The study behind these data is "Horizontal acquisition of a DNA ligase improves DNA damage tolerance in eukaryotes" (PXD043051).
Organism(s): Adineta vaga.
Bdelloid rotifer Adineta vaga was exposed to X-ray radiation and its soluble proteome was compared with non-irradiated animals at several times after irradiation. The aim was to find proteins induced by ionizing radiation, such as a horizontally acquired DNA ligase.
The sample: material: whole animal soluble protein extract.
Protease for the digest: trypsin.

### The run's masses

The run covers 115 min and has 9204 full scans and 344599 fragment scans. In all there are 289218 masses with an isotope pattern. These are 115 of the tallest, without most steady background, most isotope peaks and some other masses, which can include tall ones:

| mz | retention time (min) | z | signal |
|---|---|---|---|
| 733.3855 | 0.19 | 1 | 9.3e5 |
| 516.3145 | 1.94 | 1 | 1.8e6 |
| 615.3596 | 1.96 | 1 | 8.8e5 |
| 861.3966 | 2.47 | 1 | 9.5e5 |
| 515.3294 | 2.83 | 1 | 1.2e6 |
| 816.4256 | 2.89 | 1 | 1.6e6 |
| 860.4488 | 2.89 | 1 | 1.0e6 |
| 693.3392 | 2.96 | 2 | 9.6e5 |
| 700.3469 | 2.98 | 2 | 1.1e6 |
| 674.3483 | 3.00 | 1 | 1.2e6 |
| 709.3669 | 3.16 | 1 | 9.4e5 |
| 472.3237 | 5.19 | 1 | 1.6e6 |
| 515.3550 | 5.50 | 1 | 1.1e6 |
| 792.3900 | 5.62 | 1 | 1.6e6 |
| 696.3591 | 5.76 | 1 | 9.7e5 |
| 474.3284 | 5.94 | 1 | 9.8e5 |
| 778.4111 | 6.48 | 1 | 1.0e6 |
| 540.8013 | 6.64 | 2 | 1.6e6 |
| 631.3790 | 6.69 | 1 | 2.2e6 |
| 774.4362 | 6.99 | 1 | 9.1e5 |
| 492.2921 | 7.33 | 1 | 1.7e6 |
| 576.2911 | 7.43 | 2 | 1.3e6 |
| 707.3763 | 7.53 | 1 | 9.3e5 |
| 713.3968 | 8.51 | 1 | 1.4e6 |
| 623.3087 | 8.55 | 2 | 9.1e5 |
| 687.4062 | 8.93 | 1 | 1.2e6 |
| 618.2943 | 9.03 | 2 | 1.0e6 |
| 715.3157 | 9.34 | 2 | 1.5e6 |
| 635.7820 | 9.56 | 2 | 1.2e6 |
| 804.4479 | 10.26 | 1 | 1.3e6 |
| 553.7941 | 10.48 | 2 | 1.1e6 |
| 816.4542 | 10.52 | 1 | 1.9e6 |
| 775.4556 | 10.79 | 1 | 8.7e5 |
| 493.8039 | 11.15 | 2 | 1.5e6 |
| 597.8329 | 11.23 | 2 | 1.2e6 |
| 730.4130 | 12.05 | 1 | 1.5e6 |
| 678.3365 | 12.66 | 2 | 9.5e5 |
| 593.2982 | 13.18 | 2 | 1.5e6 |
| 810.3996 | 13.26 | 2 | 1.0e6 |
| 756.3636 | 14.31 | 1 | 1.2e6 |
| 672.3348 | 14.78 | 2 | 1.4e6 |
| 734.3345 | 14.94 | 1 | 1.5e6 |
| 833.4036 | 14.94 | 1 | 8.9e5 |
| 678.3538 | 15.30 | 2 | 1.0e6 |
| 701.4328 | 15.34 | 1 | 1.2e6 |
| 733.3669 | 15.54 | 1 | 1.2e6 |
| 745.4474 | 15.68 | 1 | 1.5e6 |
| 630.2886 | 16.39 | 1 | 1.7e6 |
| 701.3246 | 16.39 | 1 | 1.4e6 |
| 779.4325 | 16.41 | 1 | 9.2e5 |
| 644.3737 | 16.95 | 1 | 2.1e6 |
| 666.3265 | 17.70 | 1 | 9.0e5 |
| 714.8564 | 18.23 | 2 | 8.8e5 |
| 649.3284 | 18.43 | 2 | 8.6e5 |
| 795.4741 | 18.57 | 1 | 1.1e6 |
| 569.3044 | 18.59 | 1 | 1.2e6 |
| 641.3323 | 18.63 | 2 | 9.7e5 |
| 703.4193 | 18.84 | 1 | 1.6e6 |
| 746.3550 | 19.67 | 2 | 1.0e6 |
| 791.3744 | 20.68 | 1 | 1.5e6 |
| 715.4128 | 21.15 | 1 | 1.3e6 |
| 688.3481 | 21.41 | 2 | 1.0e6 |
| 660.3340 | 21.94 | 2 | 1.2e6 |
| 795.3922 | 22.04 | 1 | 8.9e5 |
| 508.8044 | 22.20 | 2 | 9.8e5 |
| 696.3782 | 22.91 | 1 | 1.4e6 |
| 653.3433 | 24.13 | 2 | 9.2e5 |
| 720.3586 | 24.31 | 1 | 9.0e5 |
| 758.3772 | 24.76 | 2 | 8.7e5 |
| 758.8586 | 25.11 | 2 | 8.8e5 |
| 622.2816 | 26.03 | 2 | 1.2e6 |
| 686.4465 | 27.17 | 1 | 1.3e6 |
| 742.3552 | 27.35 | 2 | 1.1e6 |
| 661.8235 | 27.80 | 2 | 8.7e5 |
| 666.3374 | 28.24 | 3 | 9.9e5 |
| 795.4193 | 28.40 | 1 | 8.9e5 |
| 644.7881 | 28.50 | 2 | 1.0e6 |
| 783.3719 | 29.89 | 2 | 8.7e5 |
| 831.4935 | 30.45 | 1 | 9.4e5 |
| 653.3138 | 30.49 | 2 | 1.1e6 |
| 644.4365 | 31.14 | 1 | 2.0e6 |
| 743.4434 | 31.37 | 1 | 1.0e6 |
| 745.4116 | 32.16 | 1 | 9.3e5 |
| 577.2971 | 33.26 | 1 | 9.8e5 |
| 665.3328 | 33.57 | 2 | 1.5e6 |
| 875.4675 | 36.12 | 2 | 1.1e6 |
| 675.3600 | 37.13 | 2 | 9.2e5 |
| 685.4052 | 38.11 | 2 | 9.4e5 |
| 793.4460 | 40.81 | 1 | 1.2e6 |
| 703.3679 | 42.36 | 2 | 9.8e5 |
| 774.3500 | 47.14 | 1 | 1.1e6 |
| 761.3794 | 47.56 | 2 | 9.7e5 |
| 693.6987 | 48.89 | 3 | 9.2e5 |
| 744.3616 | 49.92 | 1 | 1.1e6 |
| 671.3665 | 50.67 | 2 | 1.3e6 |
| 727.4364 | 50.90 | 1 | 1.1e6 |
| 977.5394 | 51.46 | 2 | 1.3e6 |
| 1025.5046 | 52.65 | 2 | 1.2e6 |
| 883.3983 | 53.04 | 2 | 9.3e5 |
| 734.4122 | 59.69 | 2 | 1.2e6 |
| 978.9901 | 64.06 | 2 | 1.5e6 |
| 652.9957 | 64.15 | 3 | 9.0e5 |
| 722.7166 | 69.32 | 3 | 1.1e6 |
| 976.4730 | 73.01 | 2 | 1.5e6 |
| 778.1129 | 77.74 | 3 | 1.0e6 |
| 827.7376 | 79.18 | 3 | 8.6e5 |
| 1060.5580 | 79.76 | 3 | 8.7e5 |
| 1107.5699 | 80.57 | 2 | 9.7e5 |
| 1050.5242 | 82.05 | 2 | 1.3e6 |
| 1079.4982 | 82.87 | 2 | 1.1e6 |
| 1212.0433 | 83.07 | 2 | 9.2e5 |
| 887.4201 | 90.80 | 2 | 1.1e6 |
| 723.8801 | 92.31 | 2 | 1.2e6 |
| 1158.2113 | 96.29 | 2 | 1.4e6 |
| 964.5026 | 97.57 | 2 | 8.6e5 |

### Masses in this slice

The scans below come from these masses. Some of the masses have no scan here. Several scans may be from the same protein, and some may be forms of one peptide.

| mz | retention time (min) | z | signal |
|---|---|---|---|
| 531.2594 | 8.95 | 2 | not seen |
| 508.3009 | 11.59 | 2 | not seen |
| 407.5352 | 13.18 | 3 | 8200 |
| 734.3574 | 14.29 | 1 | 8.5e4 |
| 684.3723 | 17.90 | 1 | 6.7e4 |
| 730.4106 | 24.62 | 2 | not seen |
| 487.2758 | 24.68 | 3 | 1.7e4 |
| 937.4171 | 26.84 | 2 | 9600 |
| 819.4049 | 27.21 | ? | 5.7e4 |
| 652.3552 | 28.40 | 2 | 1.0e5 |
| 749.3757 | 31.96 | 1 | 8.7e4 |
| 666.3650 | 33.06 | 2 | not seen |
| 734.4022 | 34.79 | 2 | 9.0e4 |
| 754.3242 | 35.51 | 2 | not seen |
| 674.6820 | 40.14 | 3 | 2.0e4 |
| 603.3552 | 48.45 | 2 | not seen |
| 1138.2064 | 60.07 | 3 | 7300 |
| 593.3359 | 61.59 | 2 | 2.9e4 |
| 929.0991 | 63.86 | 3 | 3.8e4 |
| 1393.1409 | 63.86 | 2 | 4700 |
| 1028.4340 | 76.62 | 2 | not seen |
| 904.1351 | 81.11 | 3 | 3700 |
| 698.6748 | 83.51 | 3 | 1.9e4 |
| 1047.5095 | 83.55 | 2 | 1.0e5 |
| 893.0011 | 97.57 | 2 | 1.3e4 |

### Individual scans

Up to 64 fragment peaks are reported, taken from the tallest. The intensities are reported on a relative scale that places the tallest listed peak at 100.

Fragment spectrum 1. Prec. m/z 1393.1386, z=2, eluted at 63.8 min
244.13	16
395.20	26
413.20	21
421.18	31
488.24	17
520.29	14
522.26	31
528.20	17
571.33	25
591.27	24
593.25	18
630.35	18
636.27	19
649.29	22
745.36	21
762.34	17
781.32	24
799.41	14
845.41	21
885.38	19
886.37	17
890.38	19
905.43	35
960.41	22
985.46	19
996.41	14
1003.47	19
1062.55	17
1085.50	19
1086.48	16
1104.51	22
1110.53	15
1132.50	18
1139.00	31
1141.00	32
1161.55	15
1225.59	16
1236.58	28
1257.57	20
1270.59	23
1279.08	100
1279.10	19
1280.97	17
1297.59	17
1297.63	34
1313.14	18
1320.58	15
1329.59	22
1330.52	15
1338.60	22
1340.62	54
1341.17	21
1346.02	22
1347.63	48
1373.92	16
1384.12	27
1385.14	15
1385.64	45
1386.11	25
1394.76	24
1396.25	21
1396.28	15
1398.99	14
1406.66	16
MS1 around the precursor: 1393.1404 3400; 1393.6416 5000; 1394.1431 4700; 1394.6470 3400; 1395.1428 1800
Ion assignments: 421.18: y4 | 885.38: y8 | 1085.50: y10 +VT | 1297.59: y12 +PD | 649.29: y12^2 | 1279.08: y23^2 | 413.20: b4 | 1003.47: b9 | 1270.59: y23-NH3^2 | 395.20: b4-H2O | 985.46: b9-H2O | 1384.12: precursor-H2O^2
Rank 1: IDPSVTMMQVEEKPDVTYSDVGGC(cam)K 0.90
Protein: 26S proteasome regulatory subunit 7 (EDS130_LOCUS1140, A0A813SAB4, Adineta ricciae)

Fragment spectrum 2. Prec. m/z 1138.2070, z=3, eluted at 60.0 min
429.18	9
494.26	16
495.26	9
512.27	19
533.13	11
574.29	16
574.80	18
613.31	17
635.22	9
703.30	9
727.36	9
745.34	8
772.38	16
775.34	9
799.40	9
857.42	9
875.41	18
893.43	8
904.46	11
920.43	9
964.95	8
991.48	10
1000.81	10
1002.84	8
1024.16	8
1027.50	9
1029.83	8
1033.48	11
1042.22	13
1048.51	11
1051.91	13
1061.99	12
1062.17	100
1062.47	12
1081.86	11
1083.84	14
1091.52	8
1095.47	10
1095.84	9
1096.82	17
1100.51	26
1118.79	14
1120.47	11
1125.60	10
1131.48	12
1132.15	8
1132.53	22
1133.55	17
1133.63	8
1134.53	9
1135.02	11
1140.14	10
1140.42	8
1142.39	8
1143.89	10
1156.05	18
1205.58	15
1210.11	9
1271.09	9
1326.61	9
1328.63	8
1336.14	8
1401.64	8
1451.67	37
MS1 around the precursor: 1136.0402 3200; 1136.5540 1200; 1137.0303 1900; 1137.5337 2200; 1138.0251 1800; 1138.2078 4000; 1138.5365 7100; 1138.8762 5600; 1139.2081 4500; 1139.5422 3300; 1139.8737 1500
Ion assignments: 991.48: y8 | 1048.51: y9 +G | 574.29: y10^2 +V | 1091.52: y19^2 | 1156.05: y20^2 +E | 1205.58: y21^2 +V | 1062.17: y28^3 | 1100.51: y29^3 +D | 512.27: b5 | 613.31: b6 +T | 875.41: b8 +MM | 1326.61: y23-NH3^2 | 494.26: b5-H2O | 1132.53: precursor-NH3^3 | 574.80: y10^2 iso1
Rank 1: IDPSVTMMQVEEKPDVTYSDVGGC(cam)KEQIEK 0.90
Protein: 26S proteasome regulatory subunit 7 (EDS130_LOCUS1140, A0A813SAB4, Adineta ricciae)

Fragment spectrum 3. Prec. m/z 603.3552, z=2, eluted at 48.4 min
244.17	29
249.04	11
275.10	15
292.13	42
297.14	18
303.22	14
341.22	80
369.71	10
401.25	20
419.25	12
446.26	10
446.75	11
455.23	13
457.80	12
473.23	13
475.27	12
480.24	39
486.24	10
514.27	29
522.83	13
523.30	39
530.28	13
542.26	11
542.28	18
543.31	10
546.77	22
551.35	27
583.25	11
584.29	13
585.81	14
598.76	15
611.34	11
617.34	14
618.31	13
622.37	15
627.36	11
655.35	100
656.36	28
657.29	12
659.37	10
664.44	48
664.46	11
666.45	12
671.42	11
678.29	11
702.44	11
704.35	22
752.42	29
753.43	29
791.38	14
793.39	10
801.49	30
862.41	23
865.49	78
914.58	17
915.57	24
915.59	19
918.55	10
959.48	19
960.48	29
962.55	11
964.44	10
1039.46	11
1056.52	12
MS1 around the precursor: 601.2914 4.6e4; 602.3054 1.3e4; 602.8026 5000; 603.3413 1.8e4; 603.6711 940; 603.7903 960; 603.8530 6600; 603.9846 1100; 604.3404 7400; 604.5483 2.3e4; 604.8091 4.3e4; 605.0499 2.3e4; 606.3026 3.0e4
Ion assignments: 244.17: y2 +PK | 341.22: y3 +P | 551.35: y5 +PL | 664.44: y6 +L | 801.49: y7 +H | 401.25: y7^2 | 914.58: y8 +I | 457.80: y8^2 | 292.13: b2 +YQ | 542.28: b4 +IH | 655.35: b5 +L | 752.42: b6 +P | 865.49: b7 +L | 962.55: b8 +P | 275.10: b2-NH3 | 514.27: a4 | 627.36: a5
Rank 1: YQIHLPLPPK 0.99
Protein: 26S proteasome regulatory subunit 7 (EDS130_LOCUS1140, A0A813SAB4, Adineta ricciae)

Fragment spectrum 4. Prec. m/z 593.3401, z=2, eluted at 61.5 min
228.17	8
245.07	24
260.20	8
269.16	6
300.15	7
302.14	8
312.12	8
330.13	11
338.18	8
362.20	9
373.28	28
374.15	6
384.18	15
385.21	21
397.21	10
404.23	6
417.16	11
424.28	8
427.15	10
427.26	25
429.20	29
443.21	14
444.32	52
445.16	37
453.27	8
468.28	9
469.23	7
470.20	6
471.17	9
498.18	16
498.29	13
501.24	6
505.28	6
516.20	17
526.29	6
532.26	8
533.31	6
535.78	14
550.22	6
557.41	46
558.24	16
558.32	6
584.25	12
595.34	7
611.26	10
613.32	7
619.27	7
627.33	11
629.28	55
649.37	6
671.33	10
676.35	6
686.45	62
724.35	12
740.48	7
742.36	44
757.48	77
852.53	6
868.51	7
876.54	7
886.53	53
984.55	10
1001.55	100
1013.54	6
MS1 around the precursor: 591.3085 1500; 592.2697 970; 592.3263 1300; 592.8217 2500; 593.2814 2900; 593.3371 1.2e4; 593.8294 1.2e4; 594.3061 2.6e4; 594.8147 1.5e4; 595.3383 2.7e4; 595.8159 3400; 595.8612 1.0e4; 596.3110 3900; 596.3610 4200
Ion assignments: 260.20: y2 +LK | 373.28: y3 +L | 444.32: y4 +A | 557.41: y5 +I | 686.45: y6 +E | 757.48: y7 +A | 886.53: y8 +E | 1001.55: y9 +D | 300.15: b3 +ALD | 429.20: b4 +E | 629.28: b6 +AE | 742.36: b7 +I | 868.51: y8-H2O | 611.26: b6-H2O | 724.35: b7-H2O | 385.21: int AEIA | 427.26: int EIAL | 443.21: int EAEI | 445.16: int DEAE
Rank 1: ALDEAEIALLK 0.99
Protein: 26S proteasome regulatory subunit 7 (EDS130_LOCUS1140, A0A813SAB4, Adineta ricciae)

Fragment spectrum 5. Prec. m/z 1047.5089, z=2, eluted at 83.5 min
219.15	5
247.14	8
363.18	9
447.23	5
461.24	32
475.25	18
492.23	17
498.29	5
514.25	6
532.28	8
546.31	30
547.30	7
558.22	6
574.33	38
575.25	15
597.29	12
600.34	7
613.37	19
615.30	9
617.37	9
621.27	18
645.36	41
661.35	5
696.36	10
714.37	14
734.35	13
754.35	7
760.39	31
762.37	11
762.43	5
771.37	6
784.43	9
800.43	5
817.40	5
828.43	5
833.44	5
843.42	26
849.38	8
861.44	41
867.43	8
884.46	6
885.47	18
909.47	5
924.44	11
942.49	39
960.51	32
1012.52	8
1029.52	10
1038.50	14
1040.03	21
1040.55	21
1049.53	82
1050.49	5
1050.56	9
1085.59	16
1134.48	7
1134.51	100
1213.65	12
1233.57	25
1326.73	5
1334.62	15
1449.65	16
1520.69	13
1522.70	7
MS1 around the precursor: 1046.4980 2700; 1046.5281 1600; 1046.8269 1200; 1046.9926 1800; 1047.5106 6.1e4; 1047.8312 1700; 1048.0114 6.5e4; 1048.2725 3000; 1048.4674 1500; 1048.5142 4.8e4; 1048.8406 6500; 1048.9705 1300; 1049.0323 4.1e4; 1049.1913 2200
Ion assignments: 363.18: y3 +GMR | 492.23: y4 +E | 621.27: y5 +E | 734.35: y6 +I | 849.38: y7 +D | 1134.51: y10 +SPT | 1233.57: y11 +V | 1334.62: y12 +T | 1449.65: y13 +D | 1520.69: y14 +A | 924.44: y17^2 +VDL | 247.14: b2 +FV | 461.24: b4 +VD | 574.33: b5 +L | 645.36: b6 +A | 760.39: b7 +D | 861.44: b8 +T | 960.51: b9 +V | 843.42: b8-H2O | 942.49: b9-H2O | 1029.52: b10-H2O | 219.15: a2 | 617.37: a6 | 833.44: a8 | 1038.50: precursor-H2O^2
Rank 1: FVVDLADTVSPTDIEEGMR 0.99
Protein: 26S proteasome regulatory subunit 7 (EDS130_LOCUS1140, A0A813SAB4, Adineta ricciae)

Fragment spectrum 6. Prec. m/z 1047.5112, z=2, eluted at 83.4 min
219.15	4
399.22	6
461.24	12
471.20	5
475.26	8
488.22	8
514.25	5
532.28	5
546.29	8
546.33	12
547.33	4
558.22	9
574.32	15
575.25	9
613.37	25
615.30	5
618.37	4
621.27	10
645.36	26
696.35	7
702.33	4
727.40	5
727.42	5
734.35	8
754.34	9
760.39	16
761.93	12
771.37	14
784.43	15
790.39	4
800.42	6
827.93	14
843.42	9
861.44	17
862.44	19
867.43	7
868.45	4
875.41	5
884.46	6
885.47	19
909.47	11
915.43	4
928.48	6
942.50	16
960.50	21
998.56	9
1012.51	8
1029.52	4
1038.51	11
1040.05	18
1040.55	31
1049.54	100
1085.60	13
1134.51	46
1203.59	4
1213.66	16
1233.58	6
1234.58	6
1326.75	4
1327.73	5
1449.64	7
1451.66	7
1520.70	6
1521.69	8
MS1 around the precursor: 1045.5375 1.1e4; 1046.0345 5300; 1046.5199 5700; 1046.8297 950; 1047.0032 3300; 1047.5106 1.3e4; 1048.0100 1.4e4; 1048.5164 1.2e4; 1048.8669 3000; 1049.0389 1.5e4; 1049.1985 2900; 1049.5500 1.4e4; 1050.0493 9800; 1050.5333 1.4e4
Same precursor as scan 5 and at about the same time. Shared peaks include scan 5's b8, b9, y5, y6, y10, y11, y13 and y14.
Ion assignments: 621.27: y5 | 734.35: y6 +I | 1134.51: y10 | 1233.58: y11 +V | 1449.64: y13 +DT | 1520.70: y14 +A | 461.24: b4 | 574.32: b5 +L | 645.36: b6 +A | 760.39: b7 +D | 861.44: b8 +T | 960.50: b9 +V | 915.43: y17-H2O^2 | 843.42: b8-H2O | 942.50: b9-H2O | 1029.52: b10-H2O | 219.15: a2 | 1038.51: precursor-H2O^2 | 399.22: int VDLA | 1234.58: y11 iso1 | 1521.69: y14 iso1
Rank 1: FVVDLADTVSPTDIEEGMR 0.90
Protein: 26S proteasome regulatory subunit 7 (EDS130_LOCUS1140, A0A813SAB4, Adineta ricciae)

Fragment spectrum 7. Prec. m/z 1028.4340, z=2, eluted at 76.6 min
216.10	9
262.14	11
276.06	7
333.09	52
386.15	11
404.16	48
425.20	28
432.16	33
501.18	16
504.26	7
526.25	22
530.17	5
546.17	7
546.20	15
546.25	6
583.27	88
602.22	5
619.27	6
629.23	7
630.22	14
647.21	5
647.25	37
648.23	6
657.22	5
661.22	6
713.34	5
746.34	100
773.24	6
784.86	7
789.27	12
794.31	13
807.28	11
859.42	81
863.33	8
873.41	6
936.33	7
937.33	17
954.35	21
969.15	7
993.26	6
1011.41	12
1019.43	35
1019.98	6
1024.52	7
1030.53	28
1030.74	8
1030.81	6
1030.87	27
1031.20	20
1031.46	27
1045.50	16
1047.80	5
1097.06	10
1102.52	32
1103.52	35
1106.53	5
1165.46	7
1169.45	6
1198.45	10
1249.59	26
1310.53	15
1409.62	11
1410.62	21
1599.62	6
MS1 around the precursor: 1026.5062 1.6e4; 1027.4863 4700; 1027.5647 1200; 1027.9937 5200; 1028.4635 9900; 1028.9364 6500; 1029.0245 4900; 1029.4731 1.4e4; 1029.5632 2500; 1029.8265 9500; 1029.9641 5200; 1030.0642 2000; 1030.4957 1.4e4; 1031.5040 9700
Ion assignments: no assignments
Rank 1: unassigned

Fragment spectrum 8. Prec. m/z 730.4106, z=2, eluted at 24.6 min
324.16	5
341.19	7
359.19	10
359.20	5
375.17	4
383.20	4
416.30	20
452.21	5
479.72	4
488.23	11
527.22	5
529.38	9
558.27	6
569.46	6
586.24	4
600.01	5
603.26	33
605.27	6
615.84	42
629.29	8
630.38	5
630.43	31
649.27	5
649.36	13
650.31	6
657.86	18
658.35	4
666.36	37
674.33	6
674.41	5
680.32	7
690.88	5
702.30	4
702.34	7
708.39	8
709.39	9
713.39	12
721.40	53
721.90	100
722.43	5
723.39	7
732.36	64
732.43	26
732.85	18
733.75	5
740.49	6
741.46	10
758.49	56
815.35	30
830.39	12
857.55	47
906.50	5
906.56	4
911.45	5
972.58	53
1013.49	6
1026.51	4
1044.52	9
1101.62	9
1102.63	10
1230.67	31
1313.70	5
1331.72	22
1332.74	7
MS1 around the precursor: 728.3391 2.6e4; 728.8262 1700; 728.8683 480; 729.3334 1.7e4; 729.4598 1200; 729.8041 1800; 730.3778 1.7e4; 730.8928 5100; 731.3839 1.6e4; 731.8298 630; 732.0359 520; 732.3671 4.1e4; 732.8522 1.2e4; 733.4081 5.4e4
Ion assignments: 416.30: y3 +LKR | 529.38: y4 +I | 630.43: y5 +T | 758.49: y6 +Q | 857.55: y7 +V | 972.58: y8 +D | 1101.62: y9 +E | 1230.67: y10 +E | 615.84: y10^2 | 1331.72: y11 +T | 666.36: y11^2 | 359.19: b3 +KTE | 488.23: b4 +E | 603.26: b5 +D | 702.34: b6 +V | 830.39: b7 +Q | 1044.52: b9 +TI | 741.46: y6-NH3 | 1313.70: y11-H2O | 341.19: b3-H2O | 586.24: b5-NH3 | 1026.51: b9-H2O | 674.33: a6 | 721.40: precursor-H2O^2 | 721.90: precursor-NH3^2 | 1102.63: y9 iso1
Rank 1: KTEEDVQTILKR 0.99
Protein: 26S proteasome regulatory subunit 7 (EDS130_LOCUS1140, A0A813SAB4, Adineta ricciae)

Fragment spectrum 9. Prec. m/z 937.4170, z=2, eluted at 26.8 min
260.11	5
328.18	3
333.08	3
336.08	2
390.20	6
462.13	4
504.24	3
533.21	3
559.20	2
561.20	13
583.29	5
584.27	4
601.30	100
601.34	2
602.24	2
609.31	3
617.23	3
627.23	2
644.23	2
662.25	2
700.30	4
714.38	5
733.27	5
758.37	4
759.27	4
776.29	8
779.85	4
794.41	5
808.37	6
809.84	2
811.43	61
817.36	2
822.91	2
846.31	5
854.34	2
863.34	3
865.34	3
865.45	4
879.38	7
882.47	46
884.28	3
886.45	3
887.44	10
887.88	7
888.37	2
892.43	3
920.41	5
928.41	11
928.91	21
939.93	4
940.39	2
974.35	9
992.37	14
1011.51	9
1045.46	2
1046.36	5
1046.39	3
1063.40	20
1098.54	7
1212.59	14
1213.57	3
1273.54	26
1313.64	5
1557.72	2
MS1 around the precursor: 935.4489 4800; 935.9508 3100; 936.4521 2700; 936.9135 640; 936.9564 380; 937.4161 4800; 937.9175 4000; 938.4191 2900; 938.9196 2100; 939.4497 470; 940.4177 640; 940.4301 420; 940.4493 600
Ion assignments: 390.20: y3 +DQK | 504.24: y4 +N | 601.30: y5 +P | 714.38: y6 +L | 811.43: y7 +P | 882.47: y8 +A | 1011.51: y9 +E | 1098.54: y10 +S | 1212.59: y11 +N | 1313.64: y12 +T | 1557.72: y14 +DE | 887.88: y16^2 +CN | 561.20: b5 | 662.25: b6 +T | 776.29: b7 +N | 992.37: b9 +SE | 1063.40: b10 +A | 1273.54: b12 +PL | 583.29: y5-H2O | 584.27: y5-NH3 | 794.41: y7-NH3 | 865.45: y8-NH3 | 879.38: y16-NH3^2 | 644.23: b6-H2O | 759.27: b7-NH3 | 974.35: b9-H2O | 1046.36: b10-NH3 | 928.41: precursor-H2O^2 | 928.91: precursor-NH3^2 | 462.13: int CNDE
Rank 1: VCNDETNSEAPLPNDQK 0.99
Protein: Uncharacterized protein (EDS130_LOCUS1139, A0A813MZ30, Adineta ricciae)

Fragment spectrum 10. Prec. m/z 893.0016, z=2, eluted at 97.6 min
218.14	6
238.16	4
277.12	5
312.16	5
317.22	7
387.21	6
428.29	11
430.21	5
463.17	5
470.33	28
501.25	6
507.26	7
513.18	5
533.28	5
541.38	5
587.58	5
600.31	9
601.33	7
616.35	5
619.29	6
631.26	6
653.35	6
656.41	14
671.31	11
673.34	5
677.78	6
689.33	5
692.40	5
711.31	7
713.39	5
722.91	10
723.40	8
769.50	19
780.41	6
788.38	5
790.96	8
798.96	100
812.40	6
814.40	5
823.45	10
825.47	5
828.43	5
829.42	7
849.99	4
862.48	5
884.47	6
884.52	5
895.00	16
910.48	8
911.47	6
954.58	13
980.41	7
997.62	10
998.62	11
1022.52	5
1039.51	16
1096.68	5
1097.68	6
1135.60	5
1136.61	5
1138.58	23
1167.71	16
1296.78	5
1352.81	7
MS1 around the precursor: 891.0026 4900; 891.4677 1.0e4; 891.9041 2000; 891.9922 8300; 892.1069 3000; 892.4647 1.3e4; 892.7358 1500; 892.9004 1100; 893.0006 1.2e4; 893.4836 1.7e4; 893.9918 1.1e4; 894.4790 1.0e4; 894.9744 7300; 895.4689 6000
Ion assignments: 470.33: y4 | 656.41: y5 +W | 769.50: y6 +L | 884.52: y7 +D | 997.62: y8 +L | 1096.68: y9 +V | 1167.71: y10 +A | 1352.81: y12 +GQ | 798.96: y14^2 +PF | 689.33: b7 | 788.38: b8 +V | 671.31: b7-H2O | 430.21: int PFGQ | 600.31: int PFGQAV | 998.62: y8 iso1 | 1097.68: y9 iso1
Rank 1: STPFGQAVLDLWPLLK 0.99
Protein: Uncharacterized protein (EDS130_LOCUS1139, A0A813MZ30, Adineta ricciae)

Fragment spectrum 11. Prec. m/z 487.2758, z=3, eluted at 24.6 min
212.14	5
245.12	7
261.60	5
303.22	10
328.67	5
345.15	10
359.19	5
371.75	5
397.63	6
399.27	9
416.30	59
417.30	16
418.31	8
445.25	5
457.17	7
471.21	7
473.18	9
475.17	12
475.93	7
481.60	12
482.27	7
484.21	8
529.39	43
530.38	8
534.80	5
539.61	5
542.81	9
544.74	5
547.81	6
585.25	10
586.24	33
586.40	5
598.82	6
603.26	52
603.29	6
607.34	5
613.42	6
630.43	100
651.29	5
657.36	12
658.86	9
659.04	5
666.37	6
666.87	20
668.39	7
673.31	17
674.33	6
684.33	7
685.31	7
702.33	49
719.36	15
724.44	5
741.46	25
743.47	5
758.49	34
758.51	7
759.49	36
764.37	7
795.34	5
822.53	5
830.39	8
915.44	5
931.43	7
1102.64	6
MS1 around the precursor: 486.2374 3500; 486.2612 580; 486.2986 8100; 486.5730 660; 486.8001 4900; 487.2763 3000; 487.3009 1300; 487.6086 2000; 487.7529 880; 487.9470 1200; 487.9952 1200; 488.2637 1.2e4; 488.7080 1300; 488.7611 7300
The same neutral mass as scan 8, at another charge and at about the same time. Shared peaks include scan 8's b5, b6, b7, y3, y4, y5, y6 and y11^2.
Ion assignments: 303.22: y2 +KR | 416.30: y3 +L | 529.39: y4 +I | 630.43: y5 +T | 758.49: y6 +Q | 666.37: y11^2 | 359.19: b3 +KTE | 603.26: b5 +ED | 702.33: b6 +V | 830.39: b7 +Q | 931.43: b8 +T | 399.27: y3-NH3 | 741.46: y6-NH3 | 542.81: y9-NH3^2 | 607.34: y10-NH3^2 | 657.36: y11-H2O^2 | 212.14: b2-H2O | 471.21: b4-NH3 | 585.25: b5-H2O | 586.24: b5-NH3 | 684.33: b6-H2O | 685.31: b6-NH3 | 481.60: precursor-NH3^3 | 475.17: int TEED
Rank 1: KTEEDVQTILKR 0.99
Protein: 26S proteasome regulatory subunit 7 (EDS130_LOCUS1140, A0A813SAB4, Adineta ricciae)

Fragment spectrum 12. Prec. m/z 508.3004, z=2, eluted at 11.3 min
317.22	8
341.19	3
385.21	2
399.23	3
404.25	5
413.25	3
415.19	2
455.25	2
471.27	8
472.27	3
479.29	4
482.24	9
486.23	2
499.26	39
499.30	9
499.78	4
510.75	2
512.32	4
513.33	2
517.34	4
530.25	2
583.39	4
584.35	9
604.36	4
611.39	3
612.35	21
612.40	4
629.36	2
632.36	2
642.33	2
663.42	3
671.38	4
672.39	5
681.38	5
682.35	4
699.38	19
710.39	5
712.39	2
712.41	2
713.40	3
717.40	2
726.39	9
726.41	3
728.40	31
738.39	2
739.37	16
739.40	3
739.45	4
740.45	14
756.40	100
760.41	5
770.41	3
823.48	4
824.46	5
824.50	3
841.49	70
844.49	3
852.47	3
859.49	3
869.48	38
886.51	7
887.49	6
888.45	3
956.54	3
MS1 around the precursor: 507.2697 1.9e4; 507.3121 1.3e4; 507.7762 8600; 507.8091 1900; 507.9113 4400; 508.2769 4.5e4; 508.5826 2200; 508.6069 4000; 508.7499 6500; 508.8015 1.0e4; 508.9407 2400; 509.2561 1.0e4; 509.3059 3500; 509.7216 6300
Ion assignments: 317.22: y3 +GIK | 404.25: y4 +S | 517.34: y5 +L | 760.41: y7 +NE | 859.49: y8 +V | 499.26: b4 | 612.35: b5 +L | 699.38: b6 +S | 756.40: b7 +G | 869.48: b8 +I | 841.49: y8-H2O | 482.24: b4-NH3 | 681.38: b6-H2O | 682.35: b6-NH3 | 341.19: b6-H2O^2 | 738.39: b7-H2O | 739.37: b7-NH3 | 852.47: b8-NH3 | 471.27: a4 | 584.35: a5 | 671.38: a6 | 728.40: a7 | 499.30: precursor-H2O^2 | 499.78: precursor-NH3^2
Rank 1: RVNELSGIK 0.99
Protein: 26S proteasome regulatory subunit 7 (EDS130_LOCUS1140, A0A813SAB4, Adineta ricciae)

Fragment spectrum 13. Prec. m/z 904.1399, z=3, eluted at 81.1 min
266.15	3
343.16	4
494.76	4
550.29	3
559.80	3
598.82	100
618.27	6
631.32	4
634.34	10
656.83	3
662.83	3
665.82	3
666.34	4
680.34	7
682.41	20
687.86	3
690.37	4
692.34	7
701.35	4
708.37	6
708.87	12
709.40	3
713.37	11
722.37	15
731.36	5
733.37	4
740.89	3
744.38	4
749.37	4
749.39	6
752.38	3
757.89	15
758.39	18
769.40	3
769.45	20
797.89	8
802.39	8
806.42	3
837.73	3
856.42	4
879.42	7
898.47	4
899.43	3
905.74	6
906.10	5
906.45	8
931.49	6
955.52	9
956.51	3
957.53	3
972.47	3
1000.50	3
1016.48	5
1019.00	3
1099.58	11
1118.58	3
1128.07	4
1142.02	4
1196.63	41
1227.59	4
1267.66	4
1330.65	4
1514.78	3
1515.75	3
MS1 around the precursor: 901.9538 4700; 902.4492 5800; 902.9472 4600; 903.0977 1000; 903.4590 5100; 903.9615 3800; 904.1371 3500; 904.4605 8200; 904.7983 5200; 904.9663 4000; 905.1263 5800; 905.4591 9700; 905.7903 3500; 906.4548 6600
Ion assignments: 931.49: y8 | 1099.58: y10 +PA | 550.29: y10^2 | 1196.63: y11 +P | 598.82: y11^2 | 1267.66: y12 +A | 634.34: y12^2 | 1128.07: y22^2 | 343.16: b3 +VNE | 713.37: b7 | 1330.65: b13 | 665.82: b13^2 | 722.37: b14^2 +L | 1514.78: b15 +A | 757.89: b15^2 | 806.42: b16^2 +P | 656.83: b13-H2O^2 | 749.37: b15-NH3^2 | 797.89: b16-NH3^2 | 898.47: precursor-NH3^3 | 266.15: int APP | 680.34: int PPALWD | 758.39: b15^2 iso1
Rank 1: VNELSGIKESDTGLAPPALWDLAADK 0.90
Protein: 26S proteasome regulatory subunit 7 (EDS130_LOCUS1140, A0A813SAB4, Adineta ricciae)

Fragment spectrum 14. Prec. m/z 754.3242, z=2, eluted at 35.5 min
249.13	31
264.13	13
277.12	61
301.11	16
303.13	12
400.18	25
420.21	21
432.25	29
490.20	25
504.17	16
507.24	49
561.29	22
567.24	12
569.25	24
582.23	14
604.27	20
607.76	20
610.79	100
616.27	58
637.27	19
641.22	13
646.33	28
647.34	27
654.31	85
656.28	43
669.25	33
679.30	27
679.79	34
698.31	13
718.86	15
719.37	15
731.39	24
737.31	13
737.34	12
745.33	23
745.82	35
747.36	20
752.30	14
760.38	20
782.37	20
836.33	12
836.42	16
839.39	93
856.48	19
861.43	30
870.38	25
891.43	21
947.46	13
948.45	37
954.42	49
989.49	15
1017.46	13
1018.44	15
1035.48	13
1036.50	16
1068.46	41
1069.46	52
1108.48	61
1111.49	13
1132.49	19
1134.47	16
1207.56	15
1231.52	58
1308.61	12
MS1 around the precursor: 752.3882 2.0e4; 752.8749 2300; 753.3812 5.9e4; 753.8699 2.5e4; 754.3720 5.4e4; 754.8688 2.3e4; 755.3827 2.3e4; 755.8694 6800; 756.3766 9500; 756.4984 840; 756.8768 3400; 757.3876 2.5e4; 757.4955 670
Ion assignments: 420.21: y4 | 507.24: y5 +S | 654.31: y6 +F | 782.37: y7 +Q | 839.39: y8 +G | 954.42: y9 +D | 1068.46: y10 +N | 1231.52: y11 +Y | 616.27: y11^2 | 277.12: b2 +FE | 669.25: b5 +YND | 607.76: y11-NH3^2 | 836.33: b7-H2O | 249.13: a2 | 745.82: precursor-NH3^2 | 301.11: int DGQ
Rank 1: FEYNDGQFSESGK 0.99
Protein: Uncharacterized protein (EDS130_LOCUS1139, A0A813MZ30, Adineta ricciae)

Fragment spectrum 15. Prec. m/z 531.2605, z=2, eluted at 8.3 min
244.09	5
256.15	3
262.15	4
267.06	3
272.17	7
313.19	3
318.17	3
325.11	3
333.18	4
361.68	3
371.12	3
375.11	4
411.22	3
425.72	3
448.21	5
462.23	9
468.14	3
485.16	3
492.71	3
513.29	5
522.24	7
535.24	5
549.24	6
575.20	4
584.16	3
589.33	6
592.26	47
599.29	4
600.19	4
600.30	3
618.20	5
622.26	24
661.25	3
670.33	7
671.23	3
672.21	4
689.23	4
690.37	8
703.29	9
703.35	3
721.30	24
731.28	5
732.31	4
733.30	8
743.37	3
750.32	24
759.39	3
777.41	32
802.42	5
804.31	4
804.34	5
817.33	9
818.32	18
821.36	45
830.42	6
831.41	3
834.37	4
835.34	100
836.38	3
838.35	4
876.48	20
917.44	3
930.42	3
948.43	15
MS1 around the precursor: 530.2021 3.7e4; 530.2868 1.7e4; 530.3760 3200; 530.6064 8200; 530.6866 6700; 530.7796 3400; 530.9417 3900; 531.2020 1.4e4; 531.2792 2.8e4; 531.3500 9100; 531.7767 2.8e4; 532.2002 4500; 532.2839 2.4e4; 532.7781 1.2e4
Ion assignments: 333.18: y3 +DAK | 448.21: y4 +D | 535.24: y5 +S | 592.26: y6 +G | 721.30: y7 +E | 835.34: y8 +N | 948.43: y9 +I | 703.29: y7-H2O | 817.33: y8-H2O | 818.32: y8-NH3 | 930.42: y9-H2O | 244.09: int NE
Rank 1: IINEGSDDAK 0.99
Protein: 26S proteasome regulatory subunit 7 (EDS130_LOCUS1140, A0A813SAB4, Adineta ricciae)

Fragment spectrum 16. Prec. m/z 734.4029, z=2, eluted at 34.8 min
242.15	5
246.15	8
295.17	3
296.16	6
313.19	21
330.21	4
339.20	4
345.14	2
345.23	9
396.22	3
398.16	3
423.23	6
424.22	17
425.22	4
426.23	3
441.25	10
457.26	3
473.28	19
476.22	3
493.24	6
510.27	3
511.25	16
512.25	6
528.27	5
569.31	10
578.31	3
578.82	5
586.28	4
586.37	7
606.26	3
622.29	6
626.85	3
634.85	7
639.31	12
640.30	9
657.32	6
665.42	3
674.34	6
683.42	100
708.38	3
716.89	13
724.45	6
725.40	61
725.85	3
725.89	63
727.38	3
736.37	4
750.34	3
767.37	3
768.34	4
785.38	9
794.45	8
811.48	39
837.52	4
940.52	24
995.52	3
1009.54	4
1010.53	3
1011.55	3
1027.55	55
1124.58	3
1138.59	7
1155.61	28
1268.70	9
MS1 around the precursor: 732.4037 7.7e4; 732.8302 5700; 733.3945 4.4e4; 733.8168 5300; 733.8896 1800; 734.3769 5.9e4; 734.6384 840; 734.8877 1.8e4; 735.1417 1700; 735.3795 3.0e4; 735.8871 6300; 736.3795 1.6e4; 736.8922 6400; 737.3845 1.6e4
Ion assignments: 246.15: y2 +AR | 345.23: y3 +V | 473.28: y4 +Q | 586.37: y5 +L | 683.42: y6 +P | 811.48: y7 +Q | 940.52: y8 +E | 1027.55: y9 +S | 1155.61: y10 +Q | 578.31: y10^2 | 1268.70: y11 +L | 634.85: y11^2 | 313.19: b3 +QAL | 441.25: b4 +Q | 528.27: b5 +S | 657.32: b6 +E | 785.38: b7 +Q | 995.52: b9 +PL | 794.45: y7-NH3 | 1009.54: y9-H2O | 1010.53: y9-NH3 | 1138.59: y10-NH3 | 569.31: y10-H2O^2 | 295.17: b3-H2O | 296.16: b3-NH3 | 423.23: b4-H2O | 424.22: b4-NH3 | 510.27: b5-H2O | 511.25: b5-NH3 | 639.31: b6-H2O | 640.30: b6-NH3 | 767.37: b7-H2O | 768.34: b7-NH3 | 725.40: precursor-H2O^2 | 725.89: precursor-NH3^2 | 242.15: int LQ | 339.20: int QPL | 345.14: int QSE | 578.82: y10^2 iso1
Rank 1: QALQSEQPLQVAR 0.99
Protein: 26S proteasome regulatory subunit 7 (EDS130_LOCUS1140, A0A813SAB4, Adineta ricciae)

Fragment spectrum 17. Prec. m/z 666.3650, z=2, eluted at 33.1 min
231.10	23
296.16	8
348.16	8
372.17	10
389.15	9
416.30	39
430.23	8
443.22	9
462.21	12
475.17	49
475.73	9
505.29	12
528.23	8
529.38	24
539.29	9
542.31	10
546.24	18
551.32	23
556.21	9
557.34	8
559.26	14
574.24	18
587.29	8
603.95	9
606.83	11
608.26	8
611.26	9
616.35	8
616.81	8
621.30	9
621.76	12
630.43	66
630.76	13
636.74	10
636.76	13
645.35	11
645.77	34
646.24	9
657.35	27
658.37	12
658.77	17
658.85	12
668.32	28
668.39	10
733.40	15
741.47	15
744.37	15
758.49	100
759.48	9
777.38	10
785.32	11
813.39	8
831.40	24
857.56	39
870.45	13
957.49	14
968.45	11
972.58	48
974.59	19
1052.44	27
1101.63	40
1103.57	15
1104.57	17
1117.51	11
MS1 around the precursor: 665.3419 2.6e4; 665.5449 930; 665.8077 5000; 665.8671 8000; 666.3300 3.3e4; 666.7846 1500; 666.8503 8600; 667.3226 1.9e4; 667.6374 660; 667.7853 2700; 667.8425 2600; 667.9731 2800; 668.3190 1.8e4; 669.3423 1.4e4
Compared with scan 11, the neutral mass is about 128.09 Da lighter. Shared peaks include scan 11's y3, y4, y5 and y6. Moved by the same mass: scan 11's b3 to 231.10 (b2 here), b5 to 475.17 (b4 here), b6 to 574.24 (b5 here).
Ion assignments: 416.30: y3 +LKR | 529.38: y4 +I | 630.43: y5 +T | 758.49: y6 +Q | 857.56: y7 +V | 972.58: y8 +D | 1101.63: y9 +E | 551.32: y9^2 | 231.10: b2 +TE | 475.17: b4 +ED | 574.24: b5 +V | 741.47: y6-NH3 | 542.31: y9-H2O^2 | 606.83: y10-H2O^2 | 785.32: b7-H2O
Rank 1: TEEDVQTILKR 0.99
Protein: 26S proteasome regulatory subunit 7 (EDS130_LOCUS1140, A0A813SAB4, Adineta ricciae)

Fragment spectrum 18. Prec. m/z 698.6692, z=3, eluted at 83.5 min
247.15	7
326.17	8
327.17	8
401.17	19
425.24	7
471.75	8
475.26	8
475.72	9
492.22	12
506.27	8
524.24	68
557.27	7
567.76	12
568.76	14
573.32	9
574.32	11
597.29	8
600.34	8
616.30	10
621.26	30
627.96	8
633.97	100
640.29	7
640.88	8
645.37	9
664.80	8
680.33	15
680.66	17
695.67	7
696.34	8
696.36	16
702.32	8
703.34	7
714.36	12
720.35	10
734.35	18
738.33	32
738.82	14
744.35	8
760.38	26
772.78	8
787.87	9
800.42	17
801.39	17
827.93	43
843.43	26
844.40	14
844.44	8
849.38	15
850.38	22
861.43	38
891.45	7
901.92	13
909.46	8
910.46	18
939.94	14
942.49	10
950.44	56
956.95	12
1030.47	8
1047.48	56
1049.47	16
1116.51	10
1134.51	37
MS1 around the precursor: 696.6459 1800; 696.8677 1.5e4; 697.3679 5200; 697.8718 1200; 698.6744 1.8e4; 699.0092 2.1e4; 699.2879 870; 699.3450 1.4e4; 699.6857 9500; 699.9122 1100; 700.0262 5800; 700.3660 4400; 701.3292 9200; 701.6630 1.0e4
Same neutral mass as scan 5, in a different charge state and at about the same time. Recurring here: that scan's b6, b7, b8, y4, y5, y6, y7 and y10.
Ion assignments: 492.22: y4 | 621.26: y5 +E | 734.35: y6 +I | 849.38: y7 +D | 950.44: y8 +T | 475.72: y8^2 | 1047.48: y9 +P | 524.24: y9^2 | 1134.51: y10 +S | 567.76: y10^2 | 247.15: b2 +FV | 574.32: b5 +VDL | 645.37: b6 +A | 760.38: b7 +D | 861.43: b8 +T | 1030.47: y9-NH3 | 1116.51: y10-H2O | 843.43: b8-H2O | 942.49: b9-H2O | 401.17: int SPTD
Rank 1: FVVDLADTVSPTDIEEGMR 0.90
Protein: 26S proteasome regulatory subunit 7 (EDS130_LOCUS1140, A0A813SAB4, Adineta ricciae)

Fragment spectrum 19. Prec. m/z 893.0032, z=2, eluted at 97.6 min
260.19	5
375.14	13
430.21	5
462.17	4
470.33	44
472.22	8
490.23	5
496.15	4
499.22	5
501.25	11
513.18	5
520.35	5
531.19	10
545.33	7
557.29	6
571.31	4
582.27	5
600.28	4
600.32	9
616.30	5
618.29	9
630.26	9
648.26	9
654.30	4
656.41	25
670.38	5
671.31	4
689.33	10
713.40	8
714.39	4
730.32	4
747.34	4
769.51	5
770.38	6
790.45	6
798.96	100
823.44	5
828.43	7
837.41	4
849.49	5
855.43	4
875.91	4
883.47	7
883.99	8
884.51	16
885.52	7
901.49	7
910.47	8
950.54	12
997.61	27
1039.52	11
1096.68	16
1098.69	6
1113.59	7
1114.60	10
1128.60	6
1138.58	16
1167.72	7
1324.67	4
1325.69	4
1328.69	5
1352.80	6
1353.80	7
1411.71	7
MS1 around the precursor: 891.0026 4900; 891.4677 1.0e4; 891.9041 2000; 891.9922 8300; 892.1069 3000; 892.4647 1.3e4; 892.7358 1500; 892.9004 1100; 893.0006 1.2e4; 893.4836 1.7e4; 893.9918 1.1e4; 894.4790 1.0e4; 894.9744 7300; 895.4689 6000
The same precursor as scan 10 and at about the same time. Recurring here: scan 10's y4, y5, y6, y8, y9, y10, y12 and y14^2.
Ion assignments: 260.19: y2 +LK | 470.33: y4 +PL | 656.41: y5 +W | 769.51: y6 +L | 997.61: y8 +LD | 1096.68: y9 +V | 1167.72: y10 +A | 1352.80: y12 +GQ | 798.96: y14^2 +PF | 849.49: y15^2 +T | 490.23: b5 | 618.29: b6 +Q | 689.33: b7 +A | 901.49: b9 +VL | 790.45: y14-NH3^2 | 472.22: b5-H2O | 600.28: b6-H2O | 671.31: b7-H2O | 770.38: b8-H2O | 883.47: b9-H2O | 883.99: precursor-H2O^2 | 430.21: int PFGQ | 501.25: int PFGQA | 600.32: int PFGQAV | 1353.80: y12 iso1
Rank 1: STPFGQAVLDLWPLLK 0.99
Protein: Uncharacterized protein (EDS130_LOCUS1139, A0A813MZ30, Adineta ricciae)
Apparently also in the isolation window: ILGATDVYGELMFLIK, charge 2, m/z 891.99; its peaks: 520.35: y4 | 571.31: b6 | 670.38: b7 | 950.54: y8

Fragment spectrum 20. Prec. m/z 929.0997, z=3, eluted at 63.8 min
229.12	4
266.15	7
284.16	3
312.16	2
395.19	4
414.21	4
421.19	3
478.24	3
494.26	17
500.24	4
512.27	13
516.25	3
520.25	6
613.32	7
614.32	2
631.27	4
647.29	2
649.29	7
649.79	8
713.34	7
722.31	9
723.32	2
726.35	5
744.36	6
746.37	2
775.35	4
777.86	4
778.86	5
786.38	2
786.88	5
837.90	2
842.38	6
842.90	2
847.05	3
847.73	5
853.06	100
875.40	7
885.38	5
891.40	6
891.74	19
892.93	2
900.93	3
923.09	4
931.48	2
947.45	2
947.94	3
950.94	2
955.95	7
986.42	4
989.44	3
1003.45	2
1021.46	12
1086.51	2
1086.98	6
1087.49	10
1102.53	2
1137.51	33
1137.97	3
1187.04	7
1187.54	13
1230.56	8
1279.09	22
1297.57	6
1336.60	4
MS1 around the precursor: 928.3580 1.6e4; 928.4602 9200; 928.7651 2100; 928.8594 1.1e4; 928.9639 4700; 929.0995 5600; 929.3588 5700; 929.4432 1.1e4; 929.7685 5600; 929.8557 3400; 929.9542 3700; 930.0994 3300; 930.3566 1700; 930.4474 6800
The same neutral mass as scan 1, in a different charge state and at about the same time. The peaks in common include that scan's b9, y4, y8, y12, y12^2 and y23^2.
Ion assignments: 421.19: y4 | 520.25: y5 +V | 722.31: y7 +SD | 885.38: y8 +Y | 986.42: y9 +T | 1297.57: y12 +PDV | 649.29: y12^2 | 713.34: y13^2 +K | 777.86: y14^2 +E | 842.38: y15^2 +E | 955.95: y17^2 +QV | 1021.46: y18^2 +M | 1086.98: y19^2 +M | 1137.51: y20^2 +T | 1187.04: y21^2 +V | 1230.56: y22^2 +S | 1279.09: y23^2 +P | 853.06: y23^3 | 1336.60: y24^2 +D | 891.40: y24^3 | 229.12: b2 +ID | 512.27: b5 +PSV | 613.32: b6 +T | 744.36: b7 +M | 875.40: b8 +M | 1003.45: b9 +Q | 1102.53: b10 +V | 950.94: b17^2 | 395.19: b4-H2O | 494.26: b5-H2O | 726.35: b7-H2O | 923.09: precursor-H2O^3 | 266.15: int PSV-H2O | 284.16: int PSV | 312.16: int PDV | 647.29: int PSVTMM | 649.79: y12^2 iso1 | 891.74: y24^3 iso1 | 1087.49: y19^2 iso1 | 1187.54: y21^2 iso1
Rank 1: IDPSVTMMQVEEKPDVTYSDVGGC(cam)K 0.99
Protein: 26S proteasome regulatory subunit 7 (EDS130_LOCUS1140, A0A813SAB4, Adineta ricciae)

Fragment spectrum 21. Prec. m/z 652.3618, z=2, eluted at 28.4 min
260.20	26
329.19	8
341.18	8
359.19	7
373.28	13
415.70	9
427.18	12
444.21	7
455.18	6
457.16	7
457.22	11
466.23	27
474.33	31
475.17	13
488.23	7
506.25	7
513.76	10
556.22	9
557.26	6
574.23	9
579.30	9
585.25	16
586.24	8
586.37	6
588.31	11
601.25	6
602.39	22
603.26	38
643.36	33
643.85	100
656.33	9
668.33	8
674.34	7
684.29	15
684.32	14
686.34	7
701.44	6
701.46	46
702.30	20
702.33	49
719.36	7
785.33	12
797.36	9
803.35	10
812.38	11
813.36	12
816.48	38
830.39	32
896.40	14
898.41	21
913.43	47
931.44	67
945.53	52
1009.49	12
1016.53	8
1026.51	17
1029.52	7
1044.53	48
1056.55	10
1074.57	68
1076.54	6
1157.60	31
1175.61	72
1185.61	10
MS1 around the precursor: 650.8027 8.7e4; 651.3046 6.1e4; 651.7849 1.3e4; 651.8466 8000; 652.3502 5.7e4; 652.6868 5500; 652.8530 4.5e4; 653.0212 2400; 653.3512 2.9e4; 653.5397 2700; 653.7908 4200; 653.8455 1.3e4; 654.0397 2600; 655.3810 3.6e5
Compared with scan 11, this peptide measures about 156.10 Da lighter. Shared peaks include that scan's b3, b5, b6, b7 and b8. Shifted by that mass, divided by the ion's charge: that scan's y3 to 260.20 (y2 here), y4 to 373.28 (y3 here), y5 to 474.33 (y4 here), y6 to 602.39 (y5 here), y11^2 to 588.31 (y10^2 here).
Ion assignments: 260.20: y2 +LK | 373.28: y3 +I | 474.33: y4 +T | 602.39: y5 +Q | 701.46: y6 +V | 816.48: y7 +D | 945.53: y8 +E | 1074.57: y9 +E | 1175.61: y10 +T | 588.31: y10^2 | 359.19: b3 +KTE | 488.23: b4 +E | 603.26: b5 +D | 702.33: b6 +V | 830.39: b7 +Q | 415.70: b7^2 | 931.44: b8 +T | 466.23: b8^2 | 1044.53: b9 +I | 1157.60: b10 +L | 579.30: b10^2 | 1056.55: y9-H2O | 341.18: b3-H2O | 585.25: b5-H2O | 586.24: b5-NH3 | 684.32: b6-H2O | 812.38: b7-H2O | 813.36: b7-NH3 | 913.43: b8-H2O | 457.22: b8-H2O^2 | 1026.51: b9-H2O | 513.76: b9-H2O^2 | 1016.53: a9 | 643.36: precursor-H2O^2 | 643.85: precursor-NH3^2 | 444.21: int DVQT | 475.17: int TEED
Rank 1: KTEEDVQTILK 0.99
Protein: 26S proteasome regulatory subunit 7 (EDS130_LOCUS1140, A0A813SAB4, Adineta ricciae)

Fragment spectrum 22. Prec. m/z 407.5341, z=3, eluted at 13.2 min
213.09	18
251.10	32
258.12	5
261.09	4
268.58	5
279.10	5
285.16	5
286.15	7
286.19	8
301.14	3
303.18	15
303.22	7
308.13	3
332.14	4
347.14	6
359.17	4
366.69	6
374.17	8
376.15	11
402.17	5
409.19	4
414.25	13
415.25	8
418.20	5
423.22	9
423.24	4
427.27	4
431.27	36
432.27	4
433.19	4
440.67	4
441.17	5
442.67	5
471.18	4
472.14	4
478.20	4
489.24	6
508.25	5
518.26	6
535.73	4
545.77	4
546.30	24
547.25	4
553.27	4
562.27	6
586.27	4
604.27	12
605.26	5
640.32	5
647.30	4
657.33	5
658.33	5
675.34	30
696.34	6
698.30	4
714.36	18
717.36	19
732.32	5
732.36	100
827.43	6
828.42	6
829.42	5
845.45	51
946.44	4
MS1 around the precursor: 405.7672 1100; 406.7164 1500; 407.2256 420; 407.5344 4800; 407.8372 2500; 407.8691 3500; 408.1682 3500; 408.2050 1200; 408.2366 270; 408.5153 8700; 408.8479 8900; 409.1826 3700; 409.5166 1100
Ion assignments: 303.22: y2 +RK | 431.27: y3 +Q | 546.30: y4 +D | 675.34: y5 +E | 732.36: y6 +G | 366.69: y6^2 | 845.45: y7 +L | 423.22: y7^2 | 562.27: y9^2 +DY | 213.09: b2 +PD | 376.15: b3 +Y | 489.24: b4 +L | 286.19: y2-NH3 | 414.25: y3-NH3 | 657.33: y5-H2O | 714.36: y6-H2O | 827.43: y7-H2O | 828.42: y7-NH3 | 553.27: y9-H2O^2 | 251.10: int DY-CO | 279.10: int DY
Rank 1: PDYLGEDQRK 0.99
Protein: 26S proteasome regulatory subunit 7 (EDS130_LOCUS1140, A0A813SAB4, Adineta ricciae)

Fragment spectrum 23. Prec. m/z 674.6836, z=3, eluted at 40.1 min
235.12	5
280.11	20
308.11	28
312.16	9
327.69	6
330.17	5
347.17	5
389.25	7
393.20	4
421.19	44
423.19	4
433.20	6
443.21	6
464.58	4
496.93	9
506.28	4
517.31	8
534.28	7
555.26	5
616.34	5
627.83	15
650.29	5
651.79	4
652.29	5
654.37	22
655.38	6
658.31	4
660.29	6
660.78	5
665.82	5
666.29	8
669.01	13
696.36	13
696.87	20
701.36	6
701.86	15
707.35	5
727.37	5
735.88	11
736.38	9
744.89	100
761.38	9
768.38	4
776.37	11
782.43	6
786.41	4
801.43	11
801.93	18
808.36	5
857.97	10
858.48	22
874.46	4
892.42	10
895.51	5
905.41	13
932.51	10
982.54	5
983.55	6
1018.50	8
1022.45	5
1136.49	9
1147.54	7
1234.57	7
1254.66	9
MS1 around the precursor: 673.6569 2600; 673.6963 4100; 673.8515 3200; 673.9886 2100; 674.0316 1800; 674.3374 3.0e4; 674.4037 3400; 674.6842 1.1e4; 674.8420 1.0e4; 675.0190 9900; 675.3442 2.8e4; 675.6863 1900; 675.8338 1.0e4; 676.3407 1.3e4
Ion assignments: 389.25: y3 +ITR | 517.31: y4 +Q | 654.37: y5 +H | 327.69: y5^2 | 782.43: y6 +Q | 895.51: y7 +L | 982.54: y8 +S | 1254.66: y11 +GSQ | 627.83: y11^2 | 696.36: y12^2 +H | 744.89: y13^2 +P | 801.43: y14^2 +L | 857.97: y15^2 +L | 308.11: b2 +C(cam)F | 421.19: b3 +L | 534.28: b4 +L | 768.38: b6 +PH | 735.88: y13-H2O^2 | 736.38: y13-NH3^2 | 555.26: b10-H2O^2 | 280.11: a2 | 393.20: a3 | 506.28: a4 | 669.01: precursor-NH3^3 | 235.12: int PH | 696.87: y12^2 iso1 | 801.93: y14^2 iso1 | 983.55: y8 iso1
Rank 1: C(cam)FLLPHGSQSLQHQITR 0.99
Protein: Uncharacterized protein (EDS130_LOCUS1139, A0A813MZ30, Adineta ricciae)
Apparently also in the isolation window: LSELEC(cam)VNVER, charge 2, m/z 674.33; its peaks: 330.17: b3 | 616.34: y5 | 776.37: y6 | 905.41: y7 | 1018.50: y8 | 1147.54: y9 | 1234.57: y10

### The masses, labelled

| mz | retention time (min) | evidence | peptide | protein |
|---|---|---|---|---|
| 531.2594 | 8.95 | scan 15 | IINEGSDDAK | 26S proteasome regulatory subunit 7 (A0A813SAB4) |
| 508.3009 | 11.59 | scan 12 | RVNELSGIK | 26S proteasome regulatory subunit 7 (A0A813SAB4) |
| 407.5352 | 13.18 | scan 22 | PDYLGEDQRK | 26S proteasome regulatory subunit 7 (A0A813SAB4) |
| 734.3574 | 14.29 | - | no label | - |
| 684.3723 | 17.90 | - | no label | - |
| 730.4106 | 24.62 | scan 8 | KTEEDVQTILKR | 26S proteasome regulatory subunit 7 (A0A813SAB4) |
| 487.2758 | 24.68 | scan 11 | KTEEDVQTILKR | 26S proteasome regulatory subunit 7 (A0A813SAB4) |
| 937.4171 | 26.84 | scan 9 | VCNDETNSEAPLPNDQK | Uncharacterized protein (A0A813MZ30) |
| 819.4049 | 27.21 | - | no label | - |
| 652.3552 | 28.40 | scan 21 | KTEEDVQTILK | 26S proteasome regulatory subunit 7 (A0A813SAB4) |
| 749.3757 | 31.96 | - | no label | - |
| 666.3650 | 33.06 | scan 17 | TEEDVQTILKR | 26S proteasome regulatory subunit 7 (A0A813SAB4) |
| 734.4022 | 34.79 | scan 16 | QALQSEQPLQVAR | 26S proteasome regulatory subunit 7 (A0A813SAB4) |
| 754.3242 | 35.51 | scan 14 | FEYNDGQFSESGK | Uncharacterized protein (A0A813MZ30) |
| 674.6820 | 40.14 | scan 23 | C(cam)FLLPHGSQSLQHQITR | Uncharacterized protein (A0A813MZ30) |
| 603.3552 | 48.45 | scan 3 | YQIHLPLPPK | 26S proteasome regulatory subunit 7 (A0A813SAB4) |
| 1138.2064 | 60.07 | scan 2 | IDPSVTMMQVEEKPDVTYSDVGGC(cam)KEQIEK | 26S proteasome regulatory subunit 7 (A0A813SAB4) |
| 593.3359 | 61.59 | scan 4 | ALDEAEIALLK | 26S proteasome regulatory subunit 7 (A0A813SAB4) |
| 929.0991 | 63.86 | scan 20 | IDPSVTMMQVEEKPDVTYSDVGGC(cam)K | 26S proteasome regulatory subunit 7 (A0A813SAB4) |
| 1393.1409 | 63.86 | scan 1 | IDPSVTMMQVEEKPDVTYSDVGGC(cam)K | 26S proteasome regulatory subunit 7 (A0A813SAB4) |
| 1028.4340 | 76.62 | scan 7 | no label | - |
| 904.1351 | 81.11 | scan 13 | VNELSGIKESDTGLAPPALWDLAADK | 26S proteasome regulatory subunit 7 (A0A813SAB4) |
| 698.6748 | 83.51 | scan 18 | FVVDLADTVSPTDIEEGMR | 26S proteasome regulatory subunit 7 (A0A813SAB4) |
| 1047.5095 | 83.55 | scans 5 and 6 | FVVDLADTVSPTDIEEGMR | 26S proteasome regulatory subunit 7 (A0A813SAB4) |
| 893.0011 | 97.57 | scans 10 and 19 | STPFGQAVLDLWPLLK | Uncharacterized protein (A0A813MZ30) |

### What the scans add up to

- Scans 1, 2, 3, 4, 5, 6, 8, 11, 12, 13, 15, 16, 17, 18, 20, 21 and 22: 13 peptides of 26S proteasome regulatory subunit 7 (EDS130_LOCUS1140, A0A813SAB4, Adineta ricciae). These scans cover residues 2-11, 26-36, 49-99, 103-112, 123-141 and 149-188 of its 435 residues.
- Scans 9, 10, 14, 19 and 23: 4 peptides of Uncharacterized protein (EDS130_LOCUS1139, A0A813MZ30, Adineta ricciae). These scans cover residues 39-51, 105-120, 289-305 and 510-526 of its 1065 residues.